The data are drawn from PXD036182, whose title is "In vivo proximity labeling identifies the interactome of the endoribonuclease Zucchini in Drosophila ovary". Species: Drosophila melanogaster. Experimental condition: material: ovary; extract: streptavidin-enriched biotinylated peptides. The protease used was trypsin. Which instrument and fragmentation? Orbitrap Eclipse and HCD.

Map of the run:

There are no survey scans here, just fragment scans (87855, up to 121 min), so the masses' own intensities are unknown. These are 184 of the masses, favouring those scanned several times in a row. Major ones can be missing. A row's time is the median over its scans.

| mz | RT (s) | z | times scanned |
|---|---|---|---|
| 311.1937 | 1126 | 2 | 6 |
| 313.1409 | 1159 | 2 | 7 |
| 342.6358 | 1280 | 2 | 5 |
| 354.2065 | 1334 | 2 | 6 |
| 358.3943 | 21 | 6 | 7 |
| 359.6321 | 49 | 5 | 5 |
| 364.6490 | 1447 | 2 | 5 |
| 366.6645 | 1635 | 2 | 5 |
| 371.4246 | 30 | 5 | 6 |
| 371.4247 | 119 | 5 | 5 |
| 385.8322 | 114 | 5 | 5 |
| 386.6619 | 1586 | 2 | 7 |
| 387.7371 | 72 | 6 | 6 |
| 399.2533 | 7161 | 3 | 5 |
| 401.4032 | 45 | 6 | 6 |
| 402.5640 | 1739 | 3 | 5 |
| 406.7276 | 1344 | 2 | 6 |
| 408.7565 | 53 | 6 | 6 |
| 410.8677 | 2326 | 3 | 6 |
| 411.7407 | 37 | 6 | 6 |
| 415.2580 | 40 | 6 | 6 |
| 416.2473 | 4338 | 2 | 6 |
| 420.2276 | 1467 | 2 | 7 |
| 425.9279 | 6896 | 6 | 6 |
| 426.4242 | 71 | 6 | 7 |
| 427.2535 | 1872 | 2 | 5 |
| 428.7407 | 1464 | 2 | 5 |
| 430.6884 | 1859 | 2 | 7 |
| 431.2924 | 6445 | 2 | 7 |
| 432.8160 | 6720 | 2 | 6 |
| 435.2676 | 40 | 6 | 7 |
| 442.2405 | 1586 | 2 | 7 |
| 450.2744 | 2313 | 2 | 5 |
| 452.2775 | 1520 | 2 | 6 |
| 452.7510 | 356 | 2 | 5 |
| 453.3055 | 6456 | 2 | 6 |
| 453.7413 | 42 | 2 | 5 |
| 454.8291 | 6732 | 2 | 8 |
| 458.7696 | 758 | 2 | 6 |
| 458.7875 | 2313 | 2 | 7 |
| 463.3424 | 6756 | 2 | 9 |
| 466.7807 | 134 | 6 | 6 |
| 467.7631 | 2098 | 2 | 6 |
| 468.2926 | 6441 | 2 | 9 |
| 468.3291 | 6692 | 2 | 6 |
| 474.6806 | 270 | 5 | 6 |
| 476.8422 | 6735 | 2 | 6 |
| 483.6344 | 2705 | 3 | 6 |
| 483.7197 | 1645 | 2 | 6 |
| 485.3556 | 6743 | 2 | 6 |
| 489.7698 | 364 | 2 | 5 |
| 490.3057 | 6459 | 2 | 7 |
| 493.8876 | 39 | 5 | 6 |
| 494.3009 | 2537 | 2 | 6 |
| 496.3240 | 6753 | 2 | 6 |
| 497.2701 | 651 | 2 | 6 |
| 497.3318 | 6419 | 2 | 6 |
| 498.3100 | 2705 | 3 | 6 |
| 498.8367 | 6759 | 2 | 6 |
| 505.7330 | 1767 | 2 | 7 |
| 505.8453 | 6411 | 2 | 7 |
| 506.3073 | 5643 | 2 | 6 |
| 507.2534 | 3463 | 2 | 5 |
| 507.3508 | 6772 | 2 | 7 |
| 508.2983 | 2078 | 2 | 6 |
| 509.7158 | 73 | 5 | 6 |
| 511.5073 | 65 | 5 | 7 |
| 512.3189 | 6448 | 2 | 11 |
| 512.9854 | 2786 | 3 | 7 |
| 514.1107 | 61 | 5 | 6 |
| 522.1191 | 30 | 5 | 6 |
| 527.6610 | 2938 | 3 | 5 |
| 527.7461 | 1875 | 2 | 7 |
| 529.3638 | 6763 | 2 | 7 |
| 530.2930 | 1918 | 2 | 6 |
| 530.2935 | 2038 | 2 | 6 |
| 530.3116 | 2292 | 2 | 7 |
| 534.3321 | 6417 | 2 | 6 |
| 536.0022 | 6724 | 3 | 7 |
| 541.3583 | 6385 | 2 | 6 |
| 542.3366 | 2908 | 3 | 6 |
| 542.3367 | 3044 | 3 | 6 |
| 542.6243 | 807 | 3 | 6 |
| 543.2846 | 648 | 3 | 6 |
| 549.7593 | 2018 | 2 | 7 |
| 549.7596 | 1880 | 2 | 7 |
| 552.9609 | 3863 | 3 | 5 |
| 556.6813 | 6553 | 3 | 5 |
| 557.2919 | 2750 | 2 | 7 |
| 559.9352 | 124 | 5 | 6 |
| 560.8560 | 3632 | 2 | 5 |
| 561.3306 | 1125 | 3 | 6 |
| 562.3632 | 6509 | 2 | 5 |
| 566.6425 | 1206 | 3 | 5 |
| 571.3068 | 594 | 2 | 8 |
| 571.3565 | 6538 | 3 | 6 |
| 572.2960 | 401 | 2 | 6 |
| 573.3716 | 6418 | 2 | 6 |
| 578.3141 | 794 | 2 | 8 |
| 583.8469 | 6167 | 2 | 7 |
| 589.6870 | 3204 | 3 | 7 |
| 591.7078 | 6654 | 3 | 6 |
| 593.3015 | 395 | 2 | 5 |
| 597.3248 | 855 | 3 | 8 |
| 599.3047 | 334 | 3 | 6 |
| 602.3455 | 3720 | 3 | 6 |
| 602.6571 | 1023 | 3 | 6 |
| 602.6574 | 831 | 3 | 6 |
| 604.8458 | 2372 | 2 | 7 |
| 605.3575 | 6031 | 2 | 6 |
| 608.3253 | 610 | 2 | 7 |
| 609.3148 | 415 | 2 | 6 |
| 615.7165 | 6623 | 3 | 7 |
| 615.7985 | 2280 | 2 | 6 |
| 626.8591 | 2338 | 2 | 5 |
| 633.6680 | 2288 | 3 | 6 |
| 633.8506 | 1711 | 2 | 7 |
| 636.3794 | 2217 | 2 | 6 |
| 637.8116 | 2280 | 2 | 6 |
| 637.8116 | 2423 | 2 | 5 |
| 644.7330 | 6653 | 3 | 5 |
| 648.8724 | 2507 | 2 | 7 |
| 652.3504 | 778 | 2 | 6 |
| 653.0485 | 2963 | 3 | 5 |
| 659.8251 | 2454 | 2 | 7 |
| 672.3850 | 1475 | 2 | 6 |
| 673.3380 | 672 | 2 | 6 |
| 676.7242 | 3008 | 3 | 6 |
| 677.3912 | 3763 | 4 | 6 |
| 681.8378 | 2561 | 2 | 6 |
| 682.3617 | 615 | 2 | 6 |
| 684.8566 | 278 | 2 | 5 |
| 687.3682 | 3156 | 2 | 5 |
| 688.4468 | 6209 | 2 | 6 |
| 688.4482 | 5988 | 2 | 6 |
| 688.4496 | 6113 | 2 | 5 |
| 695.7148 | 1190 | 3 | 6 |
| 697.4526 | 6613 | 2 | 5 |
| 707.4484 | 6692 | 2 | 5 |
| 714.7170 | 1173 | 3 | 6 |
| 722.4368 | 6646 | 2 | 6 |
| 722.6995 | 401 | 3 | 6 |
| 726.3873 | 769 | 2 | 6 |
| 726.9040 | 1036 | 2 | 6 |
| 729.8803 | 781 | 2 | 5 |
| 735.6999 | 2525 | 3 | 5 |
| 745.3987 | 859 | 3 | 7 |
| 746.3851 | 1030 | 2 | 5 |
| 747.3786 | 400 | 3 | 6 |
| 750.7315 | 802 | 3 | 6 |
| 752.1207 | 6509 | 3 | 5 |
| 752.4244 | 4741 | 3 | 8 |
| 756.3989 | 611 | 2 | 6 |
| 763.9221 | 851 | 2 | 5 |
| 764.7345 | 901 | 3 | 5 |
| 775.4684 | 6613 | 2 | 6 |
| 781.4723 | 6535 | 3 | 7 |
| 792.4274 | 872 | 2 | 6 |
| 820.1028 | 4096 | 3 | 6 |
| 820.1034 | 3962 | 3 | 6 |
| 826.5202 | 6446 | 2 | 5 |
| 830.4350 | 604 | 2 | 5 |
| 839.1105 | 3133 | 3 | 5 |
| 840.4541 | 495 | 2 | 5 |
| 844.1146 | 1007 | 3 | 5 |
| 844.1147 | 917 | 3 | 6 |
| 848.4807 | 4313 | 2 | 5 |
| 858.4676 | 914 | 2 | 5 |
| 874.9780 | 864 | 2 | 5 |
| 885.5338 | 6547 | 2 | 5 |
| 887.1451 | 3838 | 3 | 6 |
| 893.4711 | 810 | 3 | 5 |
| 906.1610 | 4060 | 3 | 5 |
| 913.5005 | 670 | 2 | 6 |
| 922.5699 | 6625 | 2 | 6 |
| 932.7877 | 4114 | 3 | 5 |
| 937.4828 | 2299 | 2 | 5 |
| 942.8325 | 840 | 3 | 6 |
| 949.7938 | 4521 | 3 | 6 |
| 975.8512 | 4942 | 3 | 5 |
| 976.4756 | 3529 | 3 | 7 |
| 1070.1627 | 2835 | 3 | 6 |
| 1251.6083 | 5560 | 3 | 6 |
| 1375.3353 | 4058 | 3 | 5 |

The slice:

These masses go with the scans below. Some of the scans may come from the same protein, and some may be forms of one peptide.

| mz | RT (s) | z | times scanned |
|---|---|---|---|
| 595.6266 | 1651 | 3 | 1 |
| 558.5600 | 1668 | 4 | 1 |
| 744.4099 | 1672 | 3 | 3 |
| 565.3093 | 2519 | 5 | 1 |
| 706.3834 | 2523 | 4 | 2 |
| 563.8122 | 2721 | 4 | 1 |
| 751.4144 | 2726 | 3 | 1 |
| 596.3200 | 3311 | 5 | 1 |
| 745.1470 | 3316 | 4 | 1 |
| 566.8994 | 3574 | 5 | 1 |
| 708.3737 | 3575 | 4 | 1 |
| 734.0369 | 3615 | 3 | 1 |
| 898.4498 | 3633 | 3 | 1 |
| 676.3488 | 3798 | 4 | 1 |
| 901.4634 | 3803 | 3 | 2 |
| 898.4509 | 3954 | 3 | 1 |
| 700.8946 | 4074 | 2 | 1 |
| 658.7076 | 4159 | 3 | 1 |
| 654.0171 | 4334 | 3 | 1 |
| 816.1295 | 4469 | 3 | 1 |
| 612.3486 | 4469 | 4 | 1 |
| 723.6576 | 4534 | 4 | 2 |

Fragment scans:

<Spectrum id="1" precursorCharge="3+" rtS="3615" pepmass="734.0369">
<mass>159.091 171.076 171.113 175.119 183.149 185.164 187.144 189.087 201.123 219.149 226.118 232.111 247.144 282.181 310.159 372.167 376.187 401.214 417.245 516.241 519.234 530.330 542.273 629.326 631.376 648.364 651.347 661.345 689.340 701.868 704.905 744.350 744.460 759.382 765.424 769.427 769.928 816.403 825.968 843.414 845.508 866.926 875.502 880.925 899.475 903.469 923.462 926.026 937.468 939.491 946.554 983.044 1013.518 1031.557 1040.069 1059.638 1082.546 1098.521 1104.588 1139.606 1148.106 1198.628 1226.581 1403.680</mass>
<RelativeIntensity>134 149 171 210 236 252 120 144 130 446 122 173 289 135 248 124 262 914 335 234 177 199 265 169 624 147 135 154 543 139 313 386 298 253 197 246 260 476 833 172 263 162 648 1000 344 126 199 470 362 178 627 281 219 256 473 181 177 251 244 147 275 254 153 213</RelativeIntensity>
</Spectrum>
Ion assignments:
mz,ion
175.119,y1 +R
401.214,y3 +PE
516.241,y4 +D
629.326,y5 +I
744.350,y6 +D
1098.521,y7 +K[Biotin]
1226.581,y8 +Q
247.144,b2 +VF
376.187,b3 +E
219.149,a2
Peptide call: VFEVSLADLQK[Biotin]DIDPER
Conf.: 90%
From: Small ribosomal subunit protein eS1 (RpS3A, P55830)

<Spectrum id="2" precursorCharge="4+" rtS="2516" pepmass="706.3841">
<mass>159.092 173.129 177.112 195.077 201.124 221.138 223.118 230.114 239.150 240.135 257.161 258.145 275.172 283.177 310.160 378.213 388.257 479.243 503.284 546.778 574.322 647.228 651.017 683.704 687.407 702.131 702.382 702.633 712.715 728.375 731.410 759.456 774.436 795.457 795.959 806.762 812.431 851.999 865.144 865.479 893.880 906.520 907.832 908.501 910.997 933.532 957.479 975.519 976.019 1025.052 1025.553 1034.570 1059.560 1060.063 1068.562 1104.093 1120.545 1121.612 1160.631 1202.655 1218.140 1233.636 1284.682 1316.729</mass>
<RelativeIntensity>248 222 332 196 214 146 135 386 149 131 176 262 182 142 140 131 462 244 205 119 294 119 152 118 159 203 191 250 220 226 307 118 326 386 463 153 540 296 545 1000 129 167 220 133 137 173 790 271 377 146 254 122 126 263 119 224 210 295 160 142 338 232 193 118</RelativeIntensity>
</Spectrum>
Ion assignments:
mz,ion
275.172,y2 +QK
388.257,y3 +L
503.284,y4 +D
574.322,y5 +A
687.407,y6 +L
774.436,y7 +S
731.410,y13^2+
795.457,y14^2+ +K
851.999,y15^2+ +L
933.532,y16^2+ +Y
1034.570,y18^2+ +SD
865.144,y23^3+
907.832,y24^3+ +Q
230.114,b2 +TQ
378.213,b7^2+
957.479,b9 +SD
479.243,b9^2+
1120.545,b10 +Y
1233.636,b11 +L
910.997,b16^2+
975.519,b17^2+ +E
1025.052,b18^2+ +V
683.704,b18^3+
1068.562,b19^2+ +S
712.715,b19^3+
1160.631,b21^2+ +LA
1218.140,b22^2+ +D
812.431,b22^3+
257.161,y2-H2O
258.145,y2-NH3
1025.553,y18-H2O^2+
1059.560,b19-H2O^2+
1060.063,b19-NH3^2+
702.131,parent-NH3^4+
173.129,internal-SL-CO
201.124,internal-SL
702.382,parent-NH3^4+ isotope
702.633,parent-NH3^4+ 2nd isotope
795.959,y14^2+ isotope
865.479,y23^3+ isotope
976.019,b17^2+ isotope
Peptide call: TQGQRIASDYLKGRVFEVSLADLQK
Conf.: 99%
From: Small ribosomal subunit protein eS1 (RpS3A, P55830)
Apparently also in the isolation window: KYSQFINFPIR, charge 2, m/z 706.89; its peaks: y6 759.456, y7 906.520, y9 1121.612, y10 1284.682

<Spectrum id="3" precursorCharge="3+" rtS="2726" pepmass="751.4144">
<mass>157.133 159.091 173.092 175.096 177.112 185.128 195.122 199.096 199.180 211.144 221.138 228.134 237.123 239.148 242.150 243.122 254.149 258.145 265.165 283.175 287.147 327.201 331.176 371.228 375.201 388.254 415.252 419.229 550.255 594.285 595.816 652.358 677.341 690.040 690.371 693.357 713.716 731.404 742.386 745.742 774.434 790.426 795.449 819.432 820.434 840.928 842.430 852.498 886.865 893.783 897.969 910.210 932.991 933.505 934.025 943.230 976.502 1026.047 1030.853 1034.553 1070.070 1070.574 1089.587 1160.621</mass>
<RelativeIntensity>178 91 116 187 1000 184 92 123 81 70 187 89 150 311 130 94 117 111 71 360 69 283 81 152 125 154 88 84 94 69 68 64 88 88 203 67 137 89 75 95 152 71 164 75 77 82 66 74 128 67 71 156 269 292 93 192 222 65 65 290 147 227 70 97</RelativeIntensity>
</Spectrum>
Against scan 2, this peptide measures about 570.29 Da lighter. Recurring here: that scan's y3, y7, y13^2+, y14^2+ and y18^2+. Moved by the same mass, divided by the ion's charge: that scan's b10 to 550.255 (b5 here), b17^2+ to 690.371 (b12^2+ here), b22^2+ to 932.991 (b17^2+ here).
Ion assignments:
mz,ion
388.254,y3 +LQK
774.434,y7
731.404,y13^2+
795.449,y14^2+ +K
1034.553,y18^2+
690.040,y18^3+
1070.070,y19^2+ +A
713.716,y19^3+
185.128,b2 +IA
550.255,b5 +SDY
690.371,b12^2+
932.991,b17^2+
258.145,y2-NH3
371.228,y3-NH3
1026.047,y18-NH3^2+
254.149,b3-H2O
157.133,a2
745.742,parent-NH3^3+
1070.574,y19^2+ isotope
Peptide call: IASDYLKGRVFEVSLADLQK
Conf.: 90%
From: Small ribosomal subunit protein eS1 (RpS3A, P55830)
Apparently also in the isolation window: VNQAIWLLC[Carbamidomethyl]TGAR, charge 2, m/z 751.40; its peaks: y6 677.341, y7 790.426, y8 976.502, y9 1089.587, y10 1160.621

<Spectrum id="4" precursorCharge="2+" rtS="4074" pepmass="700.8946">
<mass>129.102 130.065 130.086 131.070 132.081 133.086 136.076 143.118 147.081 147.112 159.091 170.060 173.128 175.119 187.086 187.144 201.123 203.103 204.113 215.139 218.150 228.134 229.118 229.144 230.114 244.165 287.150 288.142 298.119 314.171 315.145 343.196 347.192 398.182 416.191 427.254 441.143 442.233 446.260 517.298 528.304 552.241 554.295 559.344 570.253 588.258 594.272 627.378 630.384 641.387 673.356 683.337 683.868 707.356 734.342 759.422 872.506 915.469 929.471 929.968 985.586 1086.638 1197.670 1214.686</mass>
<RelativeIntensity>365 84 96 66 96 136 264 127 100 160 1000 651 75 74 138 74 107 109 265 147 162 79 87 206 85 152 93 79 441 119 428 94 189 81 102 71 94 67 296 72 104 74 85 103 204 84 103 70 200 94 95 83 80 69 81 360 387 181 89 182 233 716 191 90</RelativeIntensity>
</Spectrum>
Ion assignments:
mz,ion
147.112,y1 +K
218.150,y2 +A
347.192,y3 +E
446.260,y4 +V
559.344,y5 +I
630.384,y6 +A
759.422,y7 +E
872.506,y8 +I
985.586,y9 +L
1086.638,y10 +T
1214.686,y11 +Q
315.145,b2 +WQ
416.191,b3 +T
129.102,y1-H2O
130.086,y1-NH3
201.123,y2-NH3
1197.670,y11-NH3
298.119,b2-NH3
398.182,b3-H2O
287.150,a2
187.144,internal-TL-CO
215.139,internal-TL
229.118,internal-VE
230.114,internal-QT
314.171,internal-IEA
343.196,internal-QTL
427.254,internal-LIEA
159.091,immonium W
Peptide call: WQTLIEAIVEAK
Conf.: 99%
From: Small ribosomal subunit protein eS1 (RpS3A, P55830)

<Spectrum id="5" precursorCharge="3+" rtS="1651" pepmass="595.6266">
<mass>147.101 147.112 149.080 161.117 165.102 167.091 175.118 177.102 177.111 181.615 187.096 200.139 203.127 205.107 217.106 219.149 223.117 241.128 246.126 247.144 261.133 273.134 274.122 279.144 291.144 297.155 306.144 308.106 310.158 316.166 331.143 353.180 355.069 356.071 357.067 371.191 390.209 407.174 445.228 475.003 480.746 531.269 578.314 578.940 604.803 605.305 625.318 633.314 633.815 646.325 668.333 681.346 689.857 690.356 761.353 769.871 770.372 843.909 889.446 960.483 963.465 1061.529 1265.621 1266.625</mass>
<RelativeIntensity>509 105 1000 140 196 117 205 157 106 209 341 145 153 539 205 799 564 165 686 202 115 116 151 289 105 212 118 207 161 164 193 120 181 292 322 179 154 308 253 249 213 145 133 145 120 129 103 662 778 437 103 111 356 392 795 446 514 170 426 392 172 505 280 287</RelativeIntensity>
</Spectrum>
Ion assignments:
mz,ion
175.118,y1 +R
390.209,y3 +SQ
646.325,y5 +QQ
761.353,y6 +D
889.446,y7 +K
445.228,y7^2+
960.483,y8 +A
480.746,y8^2+
1061.529,y9 +T
531.269,y9^2+
604.803,y10^2+ +F
1265.621,y11 +G
633.314,y11^2+
689.857,y12^2+ +I
769.871,y13^2+ +C[Carbamidomethyl]
247.144,b2 +VF
407.174,b3 +C[Carbamidomethyl]
187.096,y3-NH3^2+
681.346,y12-NH3^2+
219.149,a2
306.144,internal-GFT
331.143,internal-C[Carbamidomethyl]IG
605.305,y10^2+ isotope
633.815,y11^2+ isotope
690.356,y12^2+ isotope
770.372,y13^2+ isotope
1266.625,y11 isotope
Peptide call: VFC[Carbamidomethyl]IGFTAKDQQSQR
Conf.: 90%
From: Small ribosomal subunit protein eS1 (RpS3A, P55830)

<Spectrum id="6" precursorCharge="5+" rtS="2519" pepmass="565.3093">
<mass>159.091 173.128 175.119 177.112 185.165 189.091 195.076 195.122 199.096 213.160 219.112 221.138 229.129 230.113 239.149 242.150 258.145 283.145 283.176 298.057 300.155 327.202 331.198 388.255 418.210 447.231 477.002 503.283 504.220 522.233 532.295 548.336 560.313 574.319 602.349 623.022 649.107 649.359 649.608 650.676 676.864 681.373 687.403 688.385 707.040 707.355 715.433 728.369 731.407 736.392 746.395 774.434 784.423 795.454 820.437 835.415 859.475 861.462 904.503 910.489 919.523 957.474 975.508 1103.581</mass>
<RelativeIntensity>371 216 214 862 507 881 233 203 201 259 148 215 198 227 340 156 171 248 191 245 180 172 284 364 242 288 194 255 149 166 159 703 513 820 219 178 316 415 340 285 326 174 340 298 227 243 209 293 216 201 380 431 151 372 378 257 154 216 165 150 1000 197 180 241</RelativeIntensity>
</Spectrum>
The same neutral mass as scan 2, in a different charge state and at about the same time. Recurring here: scan 2's b17^2+, y3, y4, y5, y6, y7, y13^2+ and y14^2+.
Ion assignments:
mz,ion
388.255,y3 +LQK
503.283,y4 +D
574.319,y5 +A
687.403,y6 +L
774.434,y7 +S
731.407,y13^2+
795.454,y14^2+ +K
230.113,b2 +TQ
957.474,b9
975.508,b17^2+
650.676,b17^3+
258.145,y2-NH3
300.155,internal-LAD
Peptide call: TQGQRIASDYLKGRVFEVSLADLQK
Conf.: 90%
From: Small ribosomal subunit protein eS1 (RpS3A, P55830)

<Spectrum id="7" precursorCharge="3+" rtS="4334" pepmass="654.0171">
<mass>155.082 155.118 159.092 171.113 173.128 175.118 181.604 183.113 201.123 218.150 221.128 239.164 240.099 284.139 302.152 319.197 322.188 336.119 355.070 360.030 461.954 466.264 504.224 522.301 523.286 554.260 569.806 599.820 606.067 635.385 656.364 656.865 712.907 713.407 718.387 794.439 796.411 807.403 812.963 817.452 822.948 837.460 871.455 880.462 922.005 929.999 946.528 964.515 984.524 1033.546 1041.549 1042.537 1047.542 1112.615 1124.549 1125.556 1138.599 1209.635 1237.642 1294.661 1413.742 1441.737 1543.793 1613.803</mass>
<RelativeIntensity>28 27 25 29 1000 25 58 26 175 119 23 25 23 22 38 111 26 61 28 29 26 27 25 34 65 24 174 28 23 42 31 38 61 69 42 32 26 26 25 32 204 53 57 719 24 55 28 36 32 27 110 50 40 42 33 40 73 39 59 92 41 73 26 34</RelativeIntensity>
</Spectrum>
Ion assignments:
mz,ion
218.150,y2 +AK
319.197,y3 +T
466.264,y4 +F
523.286,y5 +G
1042.537,y9
599.820,y10^2+ +R
656.364,y11^2+ +L
712.907,y12^2+ +L
794.439,y13^2+ +Y
822.948,y14^2+ +G
880.462,y15^2+ +D
929.999,y16^2+ +V
201.123,b2 +TV
871.455,y15-H2O^2+
183.113,b2-H2O
173.128,a2
171.113,internal-IG
336.119,internal-DGY
656.865,y11^2+ isotope
713.407,y12^2+ isotope
Peptide call: TVDGYLLRVFC[Carbamidomethyl]IGFTAK
Conf.: 99%
From: Small ribosomal subunit protein eS1 (RpS3A, P55830)

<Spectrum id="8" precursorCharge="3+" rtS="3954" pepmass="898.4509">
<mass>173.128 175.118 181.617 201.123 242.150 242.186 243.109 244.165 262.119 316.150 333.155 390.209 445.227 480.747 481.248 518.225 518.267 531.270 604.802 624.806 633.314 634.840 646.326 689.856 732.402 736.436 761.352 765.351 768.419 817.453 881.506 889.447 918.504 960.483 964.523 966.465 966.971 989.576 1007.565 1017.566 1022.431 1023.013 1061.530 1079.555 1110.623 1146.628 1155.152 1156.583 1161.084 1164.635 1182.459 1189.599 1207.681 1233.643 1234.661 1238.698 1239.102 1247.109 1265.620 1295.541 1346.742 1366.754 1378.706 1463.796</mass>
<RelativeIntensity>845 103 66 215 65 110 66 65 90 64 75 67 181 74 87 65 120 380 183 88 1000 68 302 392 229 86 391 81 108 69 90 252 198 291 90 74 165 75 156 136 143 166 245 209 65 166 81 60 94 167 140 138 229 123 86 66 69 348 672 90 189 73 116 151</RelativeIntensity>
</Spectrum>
Against scan 7, this peptide measures about 733.30 Da heavier. The peaks in common include scan 7's b2. Shifted by that mass, divided by the ion's charge: scan 7's y10^2+ to 966.465 (y16^2+ here), y11^2+ to 1023.013 (y17^2+ here), y12^2+ to 1079.555 (y18^2+ here), y13^2+ to 1161.084 (y19^2+ here), y14^2+ to 1189.599 (y20^2+ here).
Ion assignments:
mz,ion
175.118,y1 +R
390.209,y3 +SQ
518.267,y4 +Q
646.326,y5 +Q
761.352,y6 +D
889.447,y7 +K
445.227,y7^2+
960.483,y8 +A
480.747,y8^2+
1061.530,y9 +T
531.270,y9^2+
604.802,y10^2+ +F
1265.620,y11 +G
633.314,y11^2+
1378.706,y12 +I
689.856,y12^2+
765.351,y13^2+ +C[Trioxidation]
966.465,y16^2+ +RVF
1023.013,y17^2+ +L
1079.555,y18^2+ +L
1161.084,y19^2+ +Y
1189.599,y20^2+ +G
1247.109,y21^2+ +D
201.123,b2 +TV
316.150,b3 +D
918.504,b8
1017.566,b9 +V
1164.635,b10 +F
624.806,y11-NH3^2+
518.225,b5-H2O
1146.628,b10-H2O
173.128,a2
989.576,a9
481.248,y8^2+ isotope
966.971,y16^2+ isotope
Peptide call: TVDGYLLRVFC[Trioxidation]IGFTAKDQQSQR
Conf.: 90%
From: Small ribosomal subunit protein eS1 (RpS3A, P55830)

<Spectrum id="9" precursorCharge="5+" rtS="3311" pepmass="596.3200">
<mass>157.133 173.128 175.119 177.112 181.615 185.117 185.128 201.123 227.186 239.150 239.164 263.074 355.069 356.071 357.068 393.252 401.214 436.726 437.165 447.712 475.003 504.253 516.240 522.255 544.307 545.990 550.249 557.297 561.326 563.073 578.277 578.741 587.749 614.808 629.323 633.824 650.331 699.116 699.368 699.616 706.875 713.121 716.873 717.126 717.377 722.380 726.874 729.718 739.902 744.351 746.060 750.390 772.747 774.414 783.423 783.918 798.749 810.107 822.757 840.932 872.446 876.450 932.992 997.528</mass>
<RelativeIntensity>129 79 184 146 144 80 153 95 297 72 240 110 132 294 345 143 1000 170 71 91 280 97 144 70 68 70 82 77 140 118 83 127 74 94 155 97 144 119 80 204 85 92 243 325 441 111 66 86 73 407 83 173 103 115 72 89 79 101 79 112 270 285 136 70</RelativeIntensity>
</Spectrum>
Relative to scan 3, the neutral mass is about 725.34 Da heavier. Shared peaks include that scan's b2, b5 and b17^2+.
Ion assignments:
mz,ion
175.119,y1 +R
401.214,y3 +PE
516.240,y4 +D
629.323,y5 +I
744.351,y6 +D
872.446,y7 +K
436.726,y7^2+
557.297,y9^2+ +LQ
614.808,y10^2+ +D
650.331,y11^2+ +A
706.875,y12^2+ +L
750.390,y13^2+ +S
729.718,y19^3+
810.107,y21^3+ +LK
185.128,b2 +IA
550.249,b5 +SDY
739.902,b13^2+
783.423,b14^2+ +S
932.992,b17^2+ +LAD
157.133,a2
522.255,a5
437.165,internal-ASDY
783.918,b14^2+ isotope
Peptide call: IASDYLKGRVFEVSLADLQKDIDPER
Conf.: 99%
From: Small ribosomal subunit protein eS1 (RpS3A, P55830)

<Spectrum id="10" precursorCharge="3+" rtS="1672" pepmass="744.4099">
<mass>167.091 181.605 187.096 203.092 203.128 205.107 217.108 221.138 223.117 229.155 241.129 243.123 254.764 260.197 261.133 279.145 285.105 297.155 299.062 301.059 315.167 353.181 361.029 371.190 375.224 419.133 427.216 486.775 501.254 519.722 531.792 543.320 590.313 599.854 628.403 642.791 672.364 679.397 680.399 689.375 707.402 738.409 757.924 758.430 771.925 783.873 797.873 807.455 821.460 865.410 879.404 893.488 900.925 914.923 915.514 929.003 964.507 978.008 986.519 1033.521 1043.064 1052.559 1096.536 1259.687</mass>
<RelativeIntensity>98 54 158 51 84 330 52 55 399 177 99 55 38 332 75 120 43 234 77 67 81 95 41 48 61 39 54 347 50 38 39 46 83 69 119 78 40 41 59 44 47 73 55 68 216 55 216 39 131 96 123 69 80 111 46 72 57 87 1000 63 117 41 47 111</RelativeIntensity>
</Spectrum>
Ion assignments:
mz,ion
260.197,y2 +LK
375.224,y3 +D
590.313,y6 +SGA
689.375,y7 +V
1033.521,y10 +TNE
1259.687,y12 +II
486.775,b8^2+
543.320,b9^2+ +I
599.854,b10^2+ +I
707.402,b12^2+ +TN
771.925,b13^2+ +E
821.460,b14^2+ +V
893.488,b16^2+ +SG
929.003,b17^2+ +A
986.519,b18^2+ +D
1043.064,b19^2+ +L
672.364,y7-NH3
978.008,b18-NH3^2+
738.409,parent-H2O^3+
315.167,internal-VSGA
Peptide call: KIRARMTDIITNEVSGADLK
Conf.: 99%
From: Small ribosomal subunit protein eS1 (RpS3A, P55830)

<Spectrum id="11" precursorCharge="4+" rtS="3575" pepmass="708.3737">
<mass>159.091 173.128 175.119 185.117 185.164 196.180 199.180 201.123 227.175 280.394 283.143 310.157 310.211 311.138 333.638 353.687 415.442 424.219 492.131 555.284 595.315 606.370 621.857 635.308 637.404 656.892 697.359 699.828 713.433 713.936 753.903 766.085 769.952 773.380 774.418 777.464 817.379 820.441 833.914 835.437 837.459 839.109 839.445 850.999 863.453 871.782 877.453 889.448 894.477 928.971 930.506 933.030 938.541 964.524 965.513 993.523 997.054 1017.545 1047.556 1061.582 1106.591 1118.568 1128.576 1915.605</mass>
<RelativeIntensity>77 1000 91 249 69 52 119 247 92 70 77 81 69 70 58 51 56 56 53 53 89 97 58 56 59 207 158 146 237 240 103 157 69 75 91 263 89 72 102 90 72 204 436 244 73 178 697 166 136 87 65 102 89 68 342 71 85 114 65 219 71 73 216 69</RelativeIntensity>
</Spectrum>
Ion assignments:
mz,ion
774.418,y6
889.448,y7 +D
1017.545,y8 +K
595.315,y10^2+ +TA
697.359,y12^2+ +GF
753.903,y13^2+ +I
833.914,y14^2+ +C[Carbamidomethyl]
839.109,y21^3+
877.453,y22^3+ +D
201.123,b2 +TV
173.128,a2
839.445,y21^3+ isotope
Peptide call: TVDGYLLRVFC[Carbamidomethyl]IGFTAKDQQSQRK
Conf.: 90%
From: Small ribosomal subunit protein eS1 (RpS3A, P55830)

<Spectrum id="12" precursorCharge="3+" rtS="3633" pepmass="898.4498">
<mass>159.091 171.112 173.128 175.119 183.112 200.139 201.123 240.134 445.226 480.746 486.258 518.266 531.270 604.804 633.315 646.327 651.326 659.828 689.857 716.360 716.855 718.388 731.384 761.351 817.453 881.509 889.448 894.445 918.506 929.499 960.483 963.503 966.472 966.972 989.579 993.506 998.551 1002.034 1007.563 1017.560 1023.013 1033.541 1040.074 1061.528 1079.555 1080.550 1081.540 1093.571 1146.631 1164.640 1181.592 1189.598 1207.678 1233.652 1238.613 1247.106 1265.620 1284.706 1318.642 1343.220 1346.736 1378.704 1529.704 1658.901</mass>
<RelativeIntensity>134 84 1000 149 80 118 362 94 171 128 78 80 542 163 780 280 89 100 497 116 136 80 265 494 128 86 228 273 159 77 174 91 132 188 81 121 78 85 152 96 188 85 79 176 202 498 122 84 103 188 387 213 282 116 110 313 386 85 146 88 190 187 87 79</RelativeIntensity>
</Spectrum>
Same precursor as scan 8, but 5 min earlier. Recurring here: scan 8's y11^2+, y12, y12^2+, y16^2+, y17^2+, y18^2+, y20^2+ and y21^2+.
Ion assignments:
mz,ion
175.119,y1 +R
518.266,y4 +QSQ
646.327,y5 +Q
761.351,y6 +D
889.448,y7 +K
445.226,y7^2+
960.483,y8 +A
480.746,y8^2+
1061.528,y9 +T
531.270,y9^2+
604.804,y10^2+ +F
1265.620,y11 +G
633.315,y11^2+
1378.704,y12 +I
689.857,y12^2+
1529.704,y13 +C[Trioxidation]
966.472,y16^2+ +RVF
1023.013,y17^2+ +L
1079.555,y18^2+ +L
1189.598,y20^2+ +GY
1247.106,y21^2+ +D
201.123,b2 +TV
918.506,b8
1164.640,b10 +VF
183.112,b2-H2O
1146.631,b10-H2O
173.128,a2
171.112,internal-IG
200.139,internal-AK
966.972,y16^2+ isotope
Peptide call: TVDGYLLRVFC[Trioxidation]IGFTAKDQQSQR
Conf.: 90%
From: Small ribosomal subunit protein eS1 (RpS3A, P55830)

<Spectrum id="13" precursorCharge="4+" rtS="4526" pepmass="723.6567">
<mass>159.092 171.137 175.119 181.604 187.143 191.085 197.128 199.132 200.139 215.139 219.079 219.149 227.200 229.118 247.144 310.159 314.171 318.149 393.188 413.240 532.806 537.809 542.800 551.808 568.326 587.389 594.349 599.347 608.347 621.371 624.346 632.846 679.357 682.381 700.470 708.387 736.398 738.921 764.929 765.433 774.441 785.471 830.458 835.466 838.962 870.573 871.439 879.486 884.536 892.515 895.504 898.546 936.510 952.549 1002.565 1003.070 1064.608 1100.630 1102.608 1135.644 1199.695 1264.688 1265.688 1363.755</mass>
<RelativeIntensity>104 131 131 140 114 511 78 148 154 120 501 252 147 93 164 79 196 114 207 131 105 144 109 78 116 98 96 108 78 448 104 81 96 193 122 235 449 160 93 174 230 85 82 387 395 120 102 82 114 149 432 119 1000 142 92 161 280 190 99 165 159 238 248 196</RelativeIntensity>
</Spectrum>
Ion assignments:
mz,ion
175.119,y1 +R
621.371,y5
736.398,y6 +D
835.466,y7 +V
936.510,y8 +T
1064.608,y9 +K
532.806,y9^2+
1135.644,y10 +A
568.326,y10^2+
1264.688,y11 +E
632.846,y11^2+
1363.755,y12 +V
682.381,y12^2+
738.921,y13^2+ +I
774.441,y14^2+ +A
838.962,y15^2+ +E
895.504,y16^2+ +I
1002.565,y18^2+ +TL
219.079,b2 +SM
318.149,b3 +V
1102.608,b9
551.808,b9^2+
608.347,b10^2+ +I
708.387,b12^2+ +EA
764.929,b13^2+ +I
765.433,y14-H2O^2+
542.800,b9-H2O^2+
599.347,b10-H2O^2+
191.085,a2
187.143,internal-TL-CO
197.128,internal-TL-H2O
200.139,internal-AK
215.139,internal-TL
229.118,internal-VE
314.171,internal-IEA
413.240,internal-EAIV
159.092,immonium W
1003.070,y18^2+ isotope
1265.688,y11 isotope
Peptide call: SMVKKWQTLIEAIVEAKTVDGYLLR
Conf.: 99%
From: Small ribosomal subunit protein eS1 (RpS3A, P55830)

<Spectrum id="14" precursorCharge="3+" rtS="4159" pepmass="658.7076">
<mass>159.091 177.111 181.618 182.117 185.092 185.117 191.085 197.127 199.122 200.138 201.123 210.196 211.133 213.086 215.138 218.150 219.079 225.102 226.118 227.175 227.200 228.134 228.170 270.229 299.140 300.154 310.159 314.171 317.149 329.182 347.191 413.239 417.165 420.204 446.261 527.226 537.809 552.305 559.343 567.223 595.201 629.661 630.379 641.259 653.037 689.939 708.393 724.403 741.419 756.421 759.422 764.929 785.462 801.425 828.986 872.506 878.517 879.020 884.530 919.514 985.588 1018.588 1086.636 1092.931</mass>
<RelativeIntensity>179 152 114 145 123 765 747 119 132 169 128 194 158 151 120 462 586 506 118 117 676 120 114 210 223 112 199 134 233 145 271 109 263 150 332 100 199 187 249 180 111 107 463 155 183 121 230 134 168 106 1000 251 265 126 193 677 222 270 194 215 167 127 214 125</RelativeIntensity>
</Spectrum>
Relative to scan 4, this peptide measures about 573.33 Da heavier. Recurring here: scan 4's y3, y4, y5, y6, y7, y8, y9 and y10.
Ion assignments:
mz,ion
218.150,y2 +AK
347.191,y3 +E
446.261,y4 +V
559.343,y5 +I
630.379,y6 +A
759.422,y7 +E
872.506,y8 +I
985.588,y9 +L
1086.636,y10 +T
828.986,y14^2+
878.517,y15^2+ +V
219.079,b2 +SM
708.393,b12^2+
764.929,b13^2+ +I
200.138,y2-H2O
201.123,y2-NH3
329.182,y3-H2O
741.419,y7-H2O
756.421,b13-NH3^2+
191.085,a2
197.127,internal-TL-H2O
215.138,internal-TL
227.175,internal-LI
228.170,internal-VK
300.154,internal-VEA
314.171,internal-IEA
413.239,internal-EAIV
159.091,immonium W
879.020,y15^2+ isotope
Peptide call: SMVKKWQTLIEAIVEAK
Conf.: 99%
From: Small ribosomal subunit protein eS1 (RpS3A, P55830)

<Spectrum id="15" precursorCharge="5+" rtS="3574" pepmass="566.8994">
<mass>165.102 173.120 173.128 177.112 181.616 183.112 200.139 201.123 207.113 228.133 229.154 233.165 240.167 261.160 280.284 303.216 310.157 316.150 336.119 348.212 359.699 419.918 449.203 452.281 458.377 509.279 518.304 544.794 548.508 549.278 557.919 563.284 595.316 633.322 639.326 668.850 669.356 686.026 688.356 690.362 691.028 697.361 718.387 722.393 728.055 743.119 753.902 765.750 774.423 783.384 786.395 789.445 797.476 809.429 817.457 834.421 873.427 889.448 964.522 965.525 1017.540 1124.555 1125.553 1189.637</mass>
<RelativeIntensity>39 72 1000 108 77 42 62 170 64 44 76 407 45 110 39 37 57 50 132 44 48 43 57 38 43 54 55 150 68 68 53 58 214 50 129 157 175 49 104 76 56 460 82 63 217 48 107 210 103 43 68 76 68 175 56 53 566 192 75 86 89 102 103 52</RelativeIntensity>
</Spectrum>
Same neutral mass as scan 11, at another charge and at about the same time. Recurring here: scan 11's b2, y6, y7, y8, y10^2+, y12^2+ and y13^2+.
Ion assignments:
mz,ion
303.216,y2 +RK
518.304,y4 +SQ
774.423,y6 +QQ
889.448,y7 +D
1017.540,y8 +K
509.279,y8^2+
544.794,y9^2+ +A
1189.637,y10 +T
595.316,y10^2+
668.850,y11^2+ +F
697.361,y12^2+ +G
753.902,y13^2+ +I
690.362,y17^3+
728.055,y18^3+ +L
765.750,y19^3+ +L
201.123,b2 +TV
316.150,b3 +D
688.356,y12-H2O^2+
183.112,b2-H2O
173.128,a2
200.139,internal-AK
336.119,internal-DGY
449.203,internal-DGYL
669.356,y11^2+ isotope
Peptide call: TVDGYLLRVFC[Carbamidomethyl]IGFTAKDQQSQRK
Conf.: 99%
From: Small ribosomal subunit protein eS1 (RpS3A, P55830)

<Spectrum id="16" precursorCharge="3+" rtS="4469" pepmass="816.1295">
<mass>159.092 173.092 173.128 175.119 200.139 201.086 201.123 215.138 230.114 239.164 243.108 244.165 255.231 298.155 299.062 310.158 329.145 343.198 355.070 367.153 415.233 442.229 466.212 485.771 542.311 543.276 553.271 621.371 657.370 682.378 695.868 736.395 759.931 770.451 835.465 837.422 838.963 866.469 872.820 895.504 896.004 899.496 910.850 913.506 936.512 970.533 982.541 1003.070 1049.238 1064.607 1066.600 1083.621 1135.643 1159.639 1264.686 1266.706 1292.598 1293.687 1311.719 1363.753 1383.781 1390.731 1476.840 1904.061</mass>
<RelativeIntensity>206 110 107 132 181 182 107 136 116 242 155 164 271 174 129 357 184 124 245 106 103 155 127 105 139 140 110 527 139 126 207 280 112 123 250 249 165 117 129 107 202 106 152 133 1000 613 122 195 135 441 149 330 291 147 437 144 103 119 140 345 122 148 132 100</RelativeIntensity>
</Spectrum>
Compared with scan 13, this peptide measures about 445.23 Da lighter. Shared peaks include scan 13's y8, y9, y10, y11, y12, y12^2+, y15^2+ and y16^2+. Moved by the same mass, divided by the ion's charge: that scan's b9 to 657.370 (b5 here), b12^2+ to 485.771 (b8^2+ here), b13^2+ to 542.311 (b9^2+ here).
Ion assignments:
mz,ion
175.119,y1 +R
621.371,y5
736.395,y6 +D
835.465,y7 +V
936.512,y8 +T
1064.607,y9 +K
1135.643,y10 +A
1264.686,y11 +E
1363.753,y12 +V
682.378,y12^2+
1476.840,y13 +I
838.963,y15^2+ +EA
895.504,y16^2+ +I
1066.600,y19^2+ +QTL
1159.639,y20^2+ +W
657.370,b5
770.451,b6 +I
899.496,b7 +E
970.533,b8 +A
485.771,b8^2+
1083.621,b9 +I
542.311,b9^2+
1311.719,b11 +VE
913.506,b16^2+
298.155,b2-NH3
173.092,internal-EA-CO
173.128,internal-TV-CO
200.139,internal-AK
201.086,internal-EA
201.123,internal-TV
215.138,internal-TL
230.114,internal-QT
343.198,internal-QTL
159.092,immonium W
896.004,y16^2+ isotope
Peptide call: KWQTLIEAIVEAKTVDGYLLR
Conf.: 99%
From: Small ribosomal subunit protein eS1 (RpS3A, P55830)

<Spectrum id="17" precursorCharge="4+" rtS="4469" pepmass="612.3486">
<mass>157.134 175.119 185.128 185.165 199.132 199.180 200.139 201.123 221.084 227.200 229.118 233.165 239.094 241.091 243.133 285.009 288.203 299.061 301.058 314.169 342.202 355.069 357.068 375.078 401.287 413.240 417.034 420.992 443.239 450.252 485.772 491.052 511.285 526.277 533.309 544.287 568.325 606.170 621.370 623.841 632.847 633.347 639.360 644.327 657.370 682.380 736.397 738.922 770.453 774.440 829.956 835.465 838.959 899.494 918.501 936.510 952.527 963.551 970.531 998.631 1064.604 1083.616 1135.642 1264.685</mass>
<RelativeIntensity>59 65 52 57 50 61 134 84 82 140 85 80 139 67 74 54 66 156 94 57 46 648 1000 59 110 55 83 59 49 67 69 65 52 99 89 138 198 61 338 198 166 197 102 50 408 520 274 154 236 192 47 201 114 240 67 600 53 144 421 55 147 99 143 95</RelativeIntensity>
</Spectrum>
The same neutral mass as scan 16, at another charge and at about the same time. The peaks in common include scan 16's y6, y7, y8, y9, y10, y11, y12^2+ and y15^2+.
Ion assignments:
mz,ion
175.119,y1 +R
288.203,y2 +L
401.287,y3 +L
621.370,y5 +GY
736.397,y6 +D
835.465,y7 +V
936.510,y8 +T
1064.604,y9 +K
1135.642,y10 +A
568.325,y10^2+
1264.685,y11 +E
632.847,y11^2+
682.380,y12^2+ +V
738.922,y13^2+ +I
774.440,y14^2+ +A
838.959,y15^2+ +E
443.239,b3 +KWQ
544.287,b4 +T
657.370,b5 +L
770.453,b6 +I
899.494,b7 +E
450.252,b7^2+
970.531,b8 +A
485.772,b8^2+
1083.616,b9 +I
918.501,y8-H2O
623.841,y11-H2O^2+
829.956,y15-H2O^2+
526.277,b4-H2O
639.360,b5-H2O
952.527,b8-H2O
533.309,b9-H2O^2+
157.134,internal-AI-CO
185.128,internal-AI
200.139,internal-AK
201.123,internal-TV
229.118,internal-VE
243.133,internal-IE
314.169,internal-IEA
342.202,internal-IVE
413.240,internal-EAIV
633.347,y11^2+ isotope
Peptide call: KWQTLIEAIVEAKTVDGYLLR
Conf.: 99%
From: Small ribosomal subunit protein eS1 (RpS3A, P55830)

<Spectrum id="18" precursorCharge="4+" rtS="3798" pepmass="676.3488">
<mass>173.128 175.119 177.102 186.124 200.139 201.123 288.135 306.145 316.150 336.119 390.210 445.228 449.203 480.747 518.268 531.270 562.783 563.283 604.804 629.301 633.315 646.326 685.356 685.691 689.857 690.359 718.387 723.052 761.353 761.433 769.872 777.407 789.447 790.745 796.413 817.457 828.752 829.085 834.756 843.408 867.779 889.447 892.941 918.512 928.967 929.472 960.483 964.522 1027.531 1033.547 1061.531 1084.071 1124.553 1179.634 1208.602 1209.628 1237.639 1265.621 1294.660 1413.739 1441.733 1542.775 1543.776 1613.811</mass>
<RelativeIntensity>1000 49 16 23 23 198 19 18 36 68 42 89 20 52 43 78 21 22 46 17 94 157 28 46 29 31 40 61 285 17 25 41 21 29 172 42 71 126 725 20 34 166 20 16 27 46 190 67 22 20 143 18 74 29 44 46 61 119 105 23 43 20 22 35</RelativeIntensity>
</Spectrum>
Relative to scan 8, this peptide measures about 9.04 Da heavier. Shared peaks include that scan's y8, y8^2+, y9, y9^2+, y10^2+, y11, y11^2+ and y12^2+. Shifted by that mass, divided by the ion's charge: that scan's y13^2+ to 769.872, y17^2+ to 1027.531, y18^2+ to 1084.071.
Ion assignments:
mz,ion
175.119,y1 +R
390.210,y3 +SQ
518.268,y4 +Q
646.326,y5 +Q
761.353,y6 +D
889.447,y7 +K
445.228,y7^2+
960.483,y8 +A
480.747,y8^2+
1061.531,y9 +T
531.270,y9^2+
1208.602,y10 +F
604.804,y10^2+
1265.621,y11 +G
633.315,y11^2+
689.857,y12^2+ +I
769.872,y13^2+ +C[Carbamidomethyl]
843.408,y14^2+ +F
892.941,y15^2+ +V
1027.531,y17^2+ +LR
685.356,y17^3+
1084.071,y18^2+ +L
723.052,y18^3+
777.407,y19^3+ +Y
796.413,y20^3+ +G
834.756,y21^3+ +D
867.779,y22^3+ +V
201.123,b2 +TV
316.150,b3 +D
918.512,b8
629.301,y5-NH3
173.128,a2
200.139,internal-AK
288.135,internal-GFT-H2O
306.145,internal-GFT
336.119,internal-DGY
449.203,internal-DGYL
685.691,y17^3+ isotope
690.359,y12^2+ isotope
Peptide call: TVDGYLLRVFC[Carbamidomethyl]IGFTAKDQQSQR
Conf.: 99%
From: Small ribosomal subunit protein eS1 (RpS3A, P55830)

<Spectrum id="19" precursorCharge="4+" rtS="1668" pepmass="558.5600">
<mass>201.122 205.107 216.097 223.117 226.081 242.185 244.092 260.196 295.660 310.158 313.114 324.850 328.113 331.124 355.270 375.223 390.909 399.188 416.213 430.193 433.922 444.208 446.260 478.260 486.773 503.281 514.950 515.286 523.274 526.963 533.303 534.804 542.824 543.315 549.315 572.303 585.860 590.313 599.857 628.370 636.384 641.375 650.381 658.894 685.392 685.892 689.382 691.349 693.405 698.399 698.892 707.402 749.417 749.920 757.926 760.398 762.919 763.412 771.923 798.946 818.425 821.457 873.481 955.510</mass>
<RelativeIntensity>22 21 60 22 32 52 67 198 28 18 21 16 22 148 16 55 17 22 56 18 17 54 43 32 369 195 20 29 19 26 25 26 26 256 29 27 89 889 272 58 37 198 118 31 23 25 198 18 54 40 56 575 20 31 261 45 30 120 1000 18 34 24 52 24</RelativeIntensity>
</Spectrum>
The same neutral mass as scan 10, in a different charge state and at about the same time. Shared peaks include that scan's b10^2+, b12^2+, b13^2+, b14^2+, y2, y3, y6 and y7.
Ion assignments:
mz,ion
260.196,y2 +LK
375.223,y3 +D
446.260,y4 +A
503.281,y5 +G
590.313,y6 +S
295.660,y6^2+
689.382,y7 +V
818.425,y8 +E
242.185,b2 +KI
486.773,b8^2+
324.850,b8^3+
543.315,b9^2+ +I
599.857,b10^2+ +I
650.381,b11^2+ +T
433.922,b11^3+
707.402,b12^2+ +N
771.923,b13^2+ +E
514.950,b13^3+
821.457,b14^2+ +V
572.303,y6-H2O
955.510,b8-NH3
478.260,b8-NH3^2+
534.804,b9-NH3^2+
641.375,b11-H2O^2+
698.399,b12-H2O^2+
698.892,b12-NH3^2+
762.919,b13-H2O^2+
763.412,b13-NH3^2+
216.097,internal-TN
226.081,internal-NE-H2O
244.092,internal-NE
331.124,internal-SGAD
430.193,internal-NEVS
444.208,internal-TNEV
515.286,internal-RARM
Peptide call: KIRARMTDIITNEVSGADLK
Conf.: 99%
From: Small ribosomal subunit protein eS1 (RpS3A, P55830)

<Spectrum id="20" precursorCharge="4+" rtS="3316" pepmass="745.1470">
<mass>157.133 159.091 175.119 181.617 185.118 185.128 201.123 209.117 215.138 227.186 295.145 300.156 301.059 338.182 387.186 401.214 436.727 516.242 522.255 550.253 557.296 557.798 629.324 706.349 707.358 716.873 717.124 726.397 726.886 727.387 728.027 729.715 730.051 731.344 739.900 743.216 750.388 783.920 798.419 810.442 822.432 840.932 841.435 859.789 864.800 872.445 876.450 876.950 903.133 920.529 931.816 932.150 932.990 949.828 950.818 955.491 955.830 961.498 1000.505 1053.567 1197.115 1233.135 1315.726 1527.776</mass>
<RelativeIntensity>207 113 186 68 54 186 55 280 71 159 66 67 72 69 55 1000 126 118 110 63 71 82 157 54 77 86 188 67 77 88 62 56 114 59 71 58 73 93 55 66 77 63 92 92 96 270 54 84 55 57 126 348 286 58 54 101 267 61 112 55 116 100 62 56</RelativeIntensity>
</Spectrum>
Same neutral mass as scan 9, in a different charge state and at about the same time. Recurring here: that scan's y3, y4, y5, y7, y7^2+, y9^2+, y13^2+ and y19^3+.
Ion assignments:
mz,ion
175.119,y1 +R
401.214,y3 +PE
516.242,y4 +D
629.324,y5 +I
872.445,y7 +KD
436.727,y7^2+
1000.505,y8 +Q
557.296,y9^2+ +L
750.388,y13^2+
729.715,y19^3+
931.816,y24^3+
955.491,y25^3+ +A
716.873,y25^4+
185.128,b2 +IA
387.186,b4 +SD
550.253,b5 +Y
739.900,b13^2+
932.990,b17^2+
1053.567,b19^2+ +LQ
859.789,b23^3+
157.133,a2
522.255,a5
201.123,internal-SL
300.156,internal-LAD
557.798,y9^2+ isotope
717.124,y25^4+ isotope
730.051,y19^3+ isotope
932.150,y24^3+ isotope
955.830,y25^3+ isotope
Peptide call: IASDYLKGRVFEVSLADLQKDIDPER
Conf.: 99%
From: Small ribosomal subunit protein eS1 (RpS3A, P55830)

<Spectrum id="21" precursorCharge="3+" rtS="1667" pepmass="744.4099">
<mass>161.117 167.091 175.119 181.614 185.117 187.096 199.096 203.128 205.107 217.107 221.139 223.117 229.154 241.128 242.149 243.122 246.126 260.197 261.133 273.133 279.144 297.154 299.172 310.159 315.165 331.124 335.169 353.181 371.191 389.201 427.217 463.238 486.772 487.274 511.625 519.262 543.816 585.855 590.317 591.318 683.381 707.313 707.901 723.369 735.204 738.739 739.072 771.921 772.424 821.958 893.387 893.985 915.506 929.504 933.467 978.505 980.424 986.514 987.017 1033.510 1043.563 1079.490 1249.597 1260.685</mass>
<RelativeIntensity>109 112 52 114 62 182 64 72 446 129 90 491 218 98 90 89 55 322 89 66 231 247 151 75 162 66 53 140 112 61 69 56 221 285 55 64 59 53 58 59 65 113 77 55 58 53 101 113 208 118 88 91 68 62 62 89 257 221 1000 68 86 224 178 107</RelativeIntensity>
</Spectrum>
The same precursor as scan 10 and at about the same time. Recurring here: that scan's b8^2+, b13^2+, b18^2+, y2, y6 and y10.
Ion assignments:
mz,ion
260.197,y2 +LK
590.317,y6
1033.510,y10
486.772,b8^2+
771.921,b13^2+
986.514,b18^2+
987.017,y18-NH3^2+
738.739,parent-NH3^3+
315.165,internal-VSGA
331.124,internal-SGAD
739.072,parent-NH3^3+ isotope
772.424,b13^2+ isotope
Peptide call: KIRARMTDIITNEVSGADLK
Conf.: 90%
From: Small ribosomal subunit protein eS1 (RpS3A, P55830)

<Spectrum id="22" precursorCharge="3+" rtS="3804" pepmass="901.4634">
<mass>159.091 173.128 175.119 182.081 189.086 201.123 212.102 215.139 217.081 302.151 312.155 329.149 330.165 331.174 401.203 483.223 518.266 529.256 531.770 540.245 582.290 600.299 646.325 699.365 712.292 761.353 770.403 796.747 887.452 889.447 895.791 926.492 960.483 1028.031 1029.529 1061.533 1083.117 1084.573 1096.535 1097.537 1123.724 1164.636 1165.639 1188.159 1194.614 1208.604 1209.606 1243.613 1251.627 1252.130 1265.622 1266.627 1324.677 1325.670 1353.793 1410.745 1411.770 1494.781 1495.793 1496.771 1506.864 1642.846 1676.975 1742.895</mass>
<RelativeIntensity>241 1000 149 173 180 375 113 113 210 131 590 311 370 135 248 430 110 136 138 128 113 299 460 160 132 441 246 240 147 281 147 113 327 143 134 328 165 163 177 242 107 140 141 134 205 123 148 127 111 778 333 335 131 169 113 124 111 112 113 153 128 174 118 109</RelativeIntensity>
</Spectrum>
Same neutral mass as scan 18, at another charge and at about the same time. Recurring here: scan 18's y4, y5, y6, y7, y8, y9, y10 and y11.
Ion assignments:
mz,ion
175.119,y1 +R
518.266,y4 +QSQ
646.325,y5 +Q
761.353,y6 +D
889.447,y7 +K
960.483,y8 +A
1061.533,y9 +T
1208.604,y10 +F
1265.622,y11 +G
1251.627,y21^2+
201.123,b2 +TV
1164.636,b10
1324.677,b11 +C[Carbamidomethyl]
1494.781,b13 +IG
1742.895,b15 +FT
173.128,a2
895.791,parent-NH3^3+
1165.639,b10 isotope
1209.606,y10 isotope
1266.627,y11 isotope
1325.670,b11 isotope
1495.793,b13 isotope
Peptide call: TVDGYLLRVFC[Carbamidomethyl]IGFTAKDQQSQR
Conf.: 99%
From: Small ribosomal subunit protein eS1 (RpS3A, P55830)

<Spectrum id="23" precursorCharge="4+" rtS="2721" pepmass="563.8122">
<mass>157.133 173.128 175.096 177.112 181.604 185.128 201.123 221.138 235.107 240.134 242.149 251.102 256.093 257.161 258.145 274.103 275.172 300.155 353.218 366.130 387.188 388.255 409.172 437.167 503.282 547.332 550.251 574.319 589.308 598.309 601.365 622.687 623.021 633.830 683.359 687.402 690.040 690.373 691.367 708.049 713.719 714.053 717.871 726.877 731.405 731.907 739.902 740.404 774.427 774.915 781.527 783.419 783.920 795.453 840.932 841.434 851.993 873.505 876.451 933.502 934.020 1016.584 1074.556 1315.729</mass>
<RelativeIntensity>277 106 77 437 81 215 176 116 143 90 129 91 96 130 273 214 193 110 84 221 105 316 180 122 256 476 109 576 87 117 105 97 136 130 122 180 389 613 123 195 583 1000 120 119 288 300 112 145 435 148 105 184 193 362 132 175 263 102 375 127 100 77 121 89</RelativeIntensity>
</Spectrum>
Same neutral mass as scan 3, at another charge and at about the same time. Recurring here: scan 3's b5, b12^2+, y3, y7, y13^2+, y14^2+, y18^3+ and y19^3+.
Ion assignments:
mz,ion
275.172,y2 +QK
388.255,y3 +L
503.282,y4 +D
574.319,y5 +A
687.402,y6 +L
774.427,y7 +S
873.505,y8 +V
731.405,y13^2+
795.453,y14^2+ +K
851.993,y15^2+ +L
622.687,y16^3+ +Y
690.040,y18^3+ +SD
713.719,y19^3+ +A
185.128,b2 +IA
387.188,b4 +SD
550.251,b5 +Y
690.373,b12^2+
739.902,b13^2+ +V
783.419,b14^2+ +S
257.161,y2-H2O
258.145,y2-NH3
157.133,a2
173.128,internal-SL-CO
201.123,internal-SL
242.149,internal-LQ
256.093,internal-ASD-H2O
274.103,internal-ASD
300.155,internal-LAD
366.130,internal-SDY
437.167,internal-ASDY
623.021,y16^3+ isotope
714.053,y19^3+ isotope
731.907,y13^2+ isotope
740.404,b13^2+ isotope
783.920,b14^2+ isotope
Peptide call: IASDYLKGRVFEVSLADLQK
Conf.: 99%
From: Small ribosomal subunit protein eS1 (RpS3A, P55830)

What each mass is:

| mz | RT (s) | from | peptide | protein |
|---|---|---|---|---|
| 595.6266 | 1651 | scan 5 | VFC[Carbamidomethyl]IGFTAKDQQSQR | RpS3A |
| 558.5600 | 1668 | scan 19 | KIRARMTDIITNEVSGADLK | RpS3A |
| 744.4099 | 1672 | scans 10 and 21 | KIRARMTDIITNEVSGADLK | RpS3A |
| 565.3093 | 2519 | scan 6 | TQGQRIASDYLKGRVFEVSLADLQK | RpS3A |
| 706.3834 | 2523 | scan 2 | TQGQRIASDYLKGRVFEVSLADLQK | RpS3A |
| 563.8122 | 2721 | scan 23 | IASDYLKGRVFEVSLADLQK | RpS3A |
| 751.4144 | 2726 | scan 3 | IASDYLKGRVFEVSLADLQK | RpS3A |
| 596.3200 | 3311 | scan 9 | IASDYLKGRVFEVSLADLQKDIDPER | RpS3A |
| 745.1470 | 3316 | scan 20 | IASDYLKGRVFEVSLADLQKDIDPER | RpS3A |
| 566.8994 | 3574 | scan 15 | TVDGYLLRVFC[Carbamidomethyl]IGFTAKDQQSQRK | RpS3A |
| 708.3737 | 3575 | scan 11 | TVDGYLLRVFC[Carbamidomethyl]IGFTAKDQQSQRK | RpS3A |
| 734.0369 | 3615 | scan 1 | VFEVSLADLQK[Biotin]DIDPER | RpS3A |
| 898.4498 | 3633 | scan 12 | TVDGYLLRVFC[Trioxidation]IGFTAKDQQSQR | RpS3A |
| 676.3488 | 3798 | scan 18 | TVDGYLLRVFC[Carbamidomethyl]IGFTAKDQQSQR | RpS3A |
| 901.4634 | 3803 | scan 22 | TVDGYLLRVFC[Carbamidomethyl]IGFTAKDQQSQR | RpS3A |
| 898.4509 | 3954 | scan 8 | TVDGYLLRVFC[Trioxidation]IGFTAKDQQSQR | RpS3A |
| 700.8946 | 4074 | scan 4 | WQTLIEAIVEAK | RpS3A |
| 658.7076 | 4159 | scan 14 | SMVKKWQTLIEAIVEAK | RpS3A |
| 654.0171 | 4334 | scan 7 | TVDGYLLRVFC[Carbamidomethyl]IGFTAK | RpS3A |
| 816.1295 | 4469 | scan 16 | KWQTLIEAIVEAKTVDGYLLR | RpS3A |
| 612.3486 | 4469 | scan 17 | KWQTLIEAIVEAKTVDGYLLR | RpS3A |
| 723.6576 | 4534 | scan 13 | SMVKKWQTLIEAIVEAKTVDGYLLR | RpS3A |

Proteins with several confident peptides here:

- Scans 1, 2, 3, 4, 5, 6, 7, 8, 9, 10, 11, 12, 13, 14, 15, 16, 17, 18, 19, 20, 21, 22 and 23: 13 peptides of Small ribosomal subunit protein eS1 (RpS3A, P55830). These scans cover residues 52-82, 115-155 and 166-185 of its 268 residues.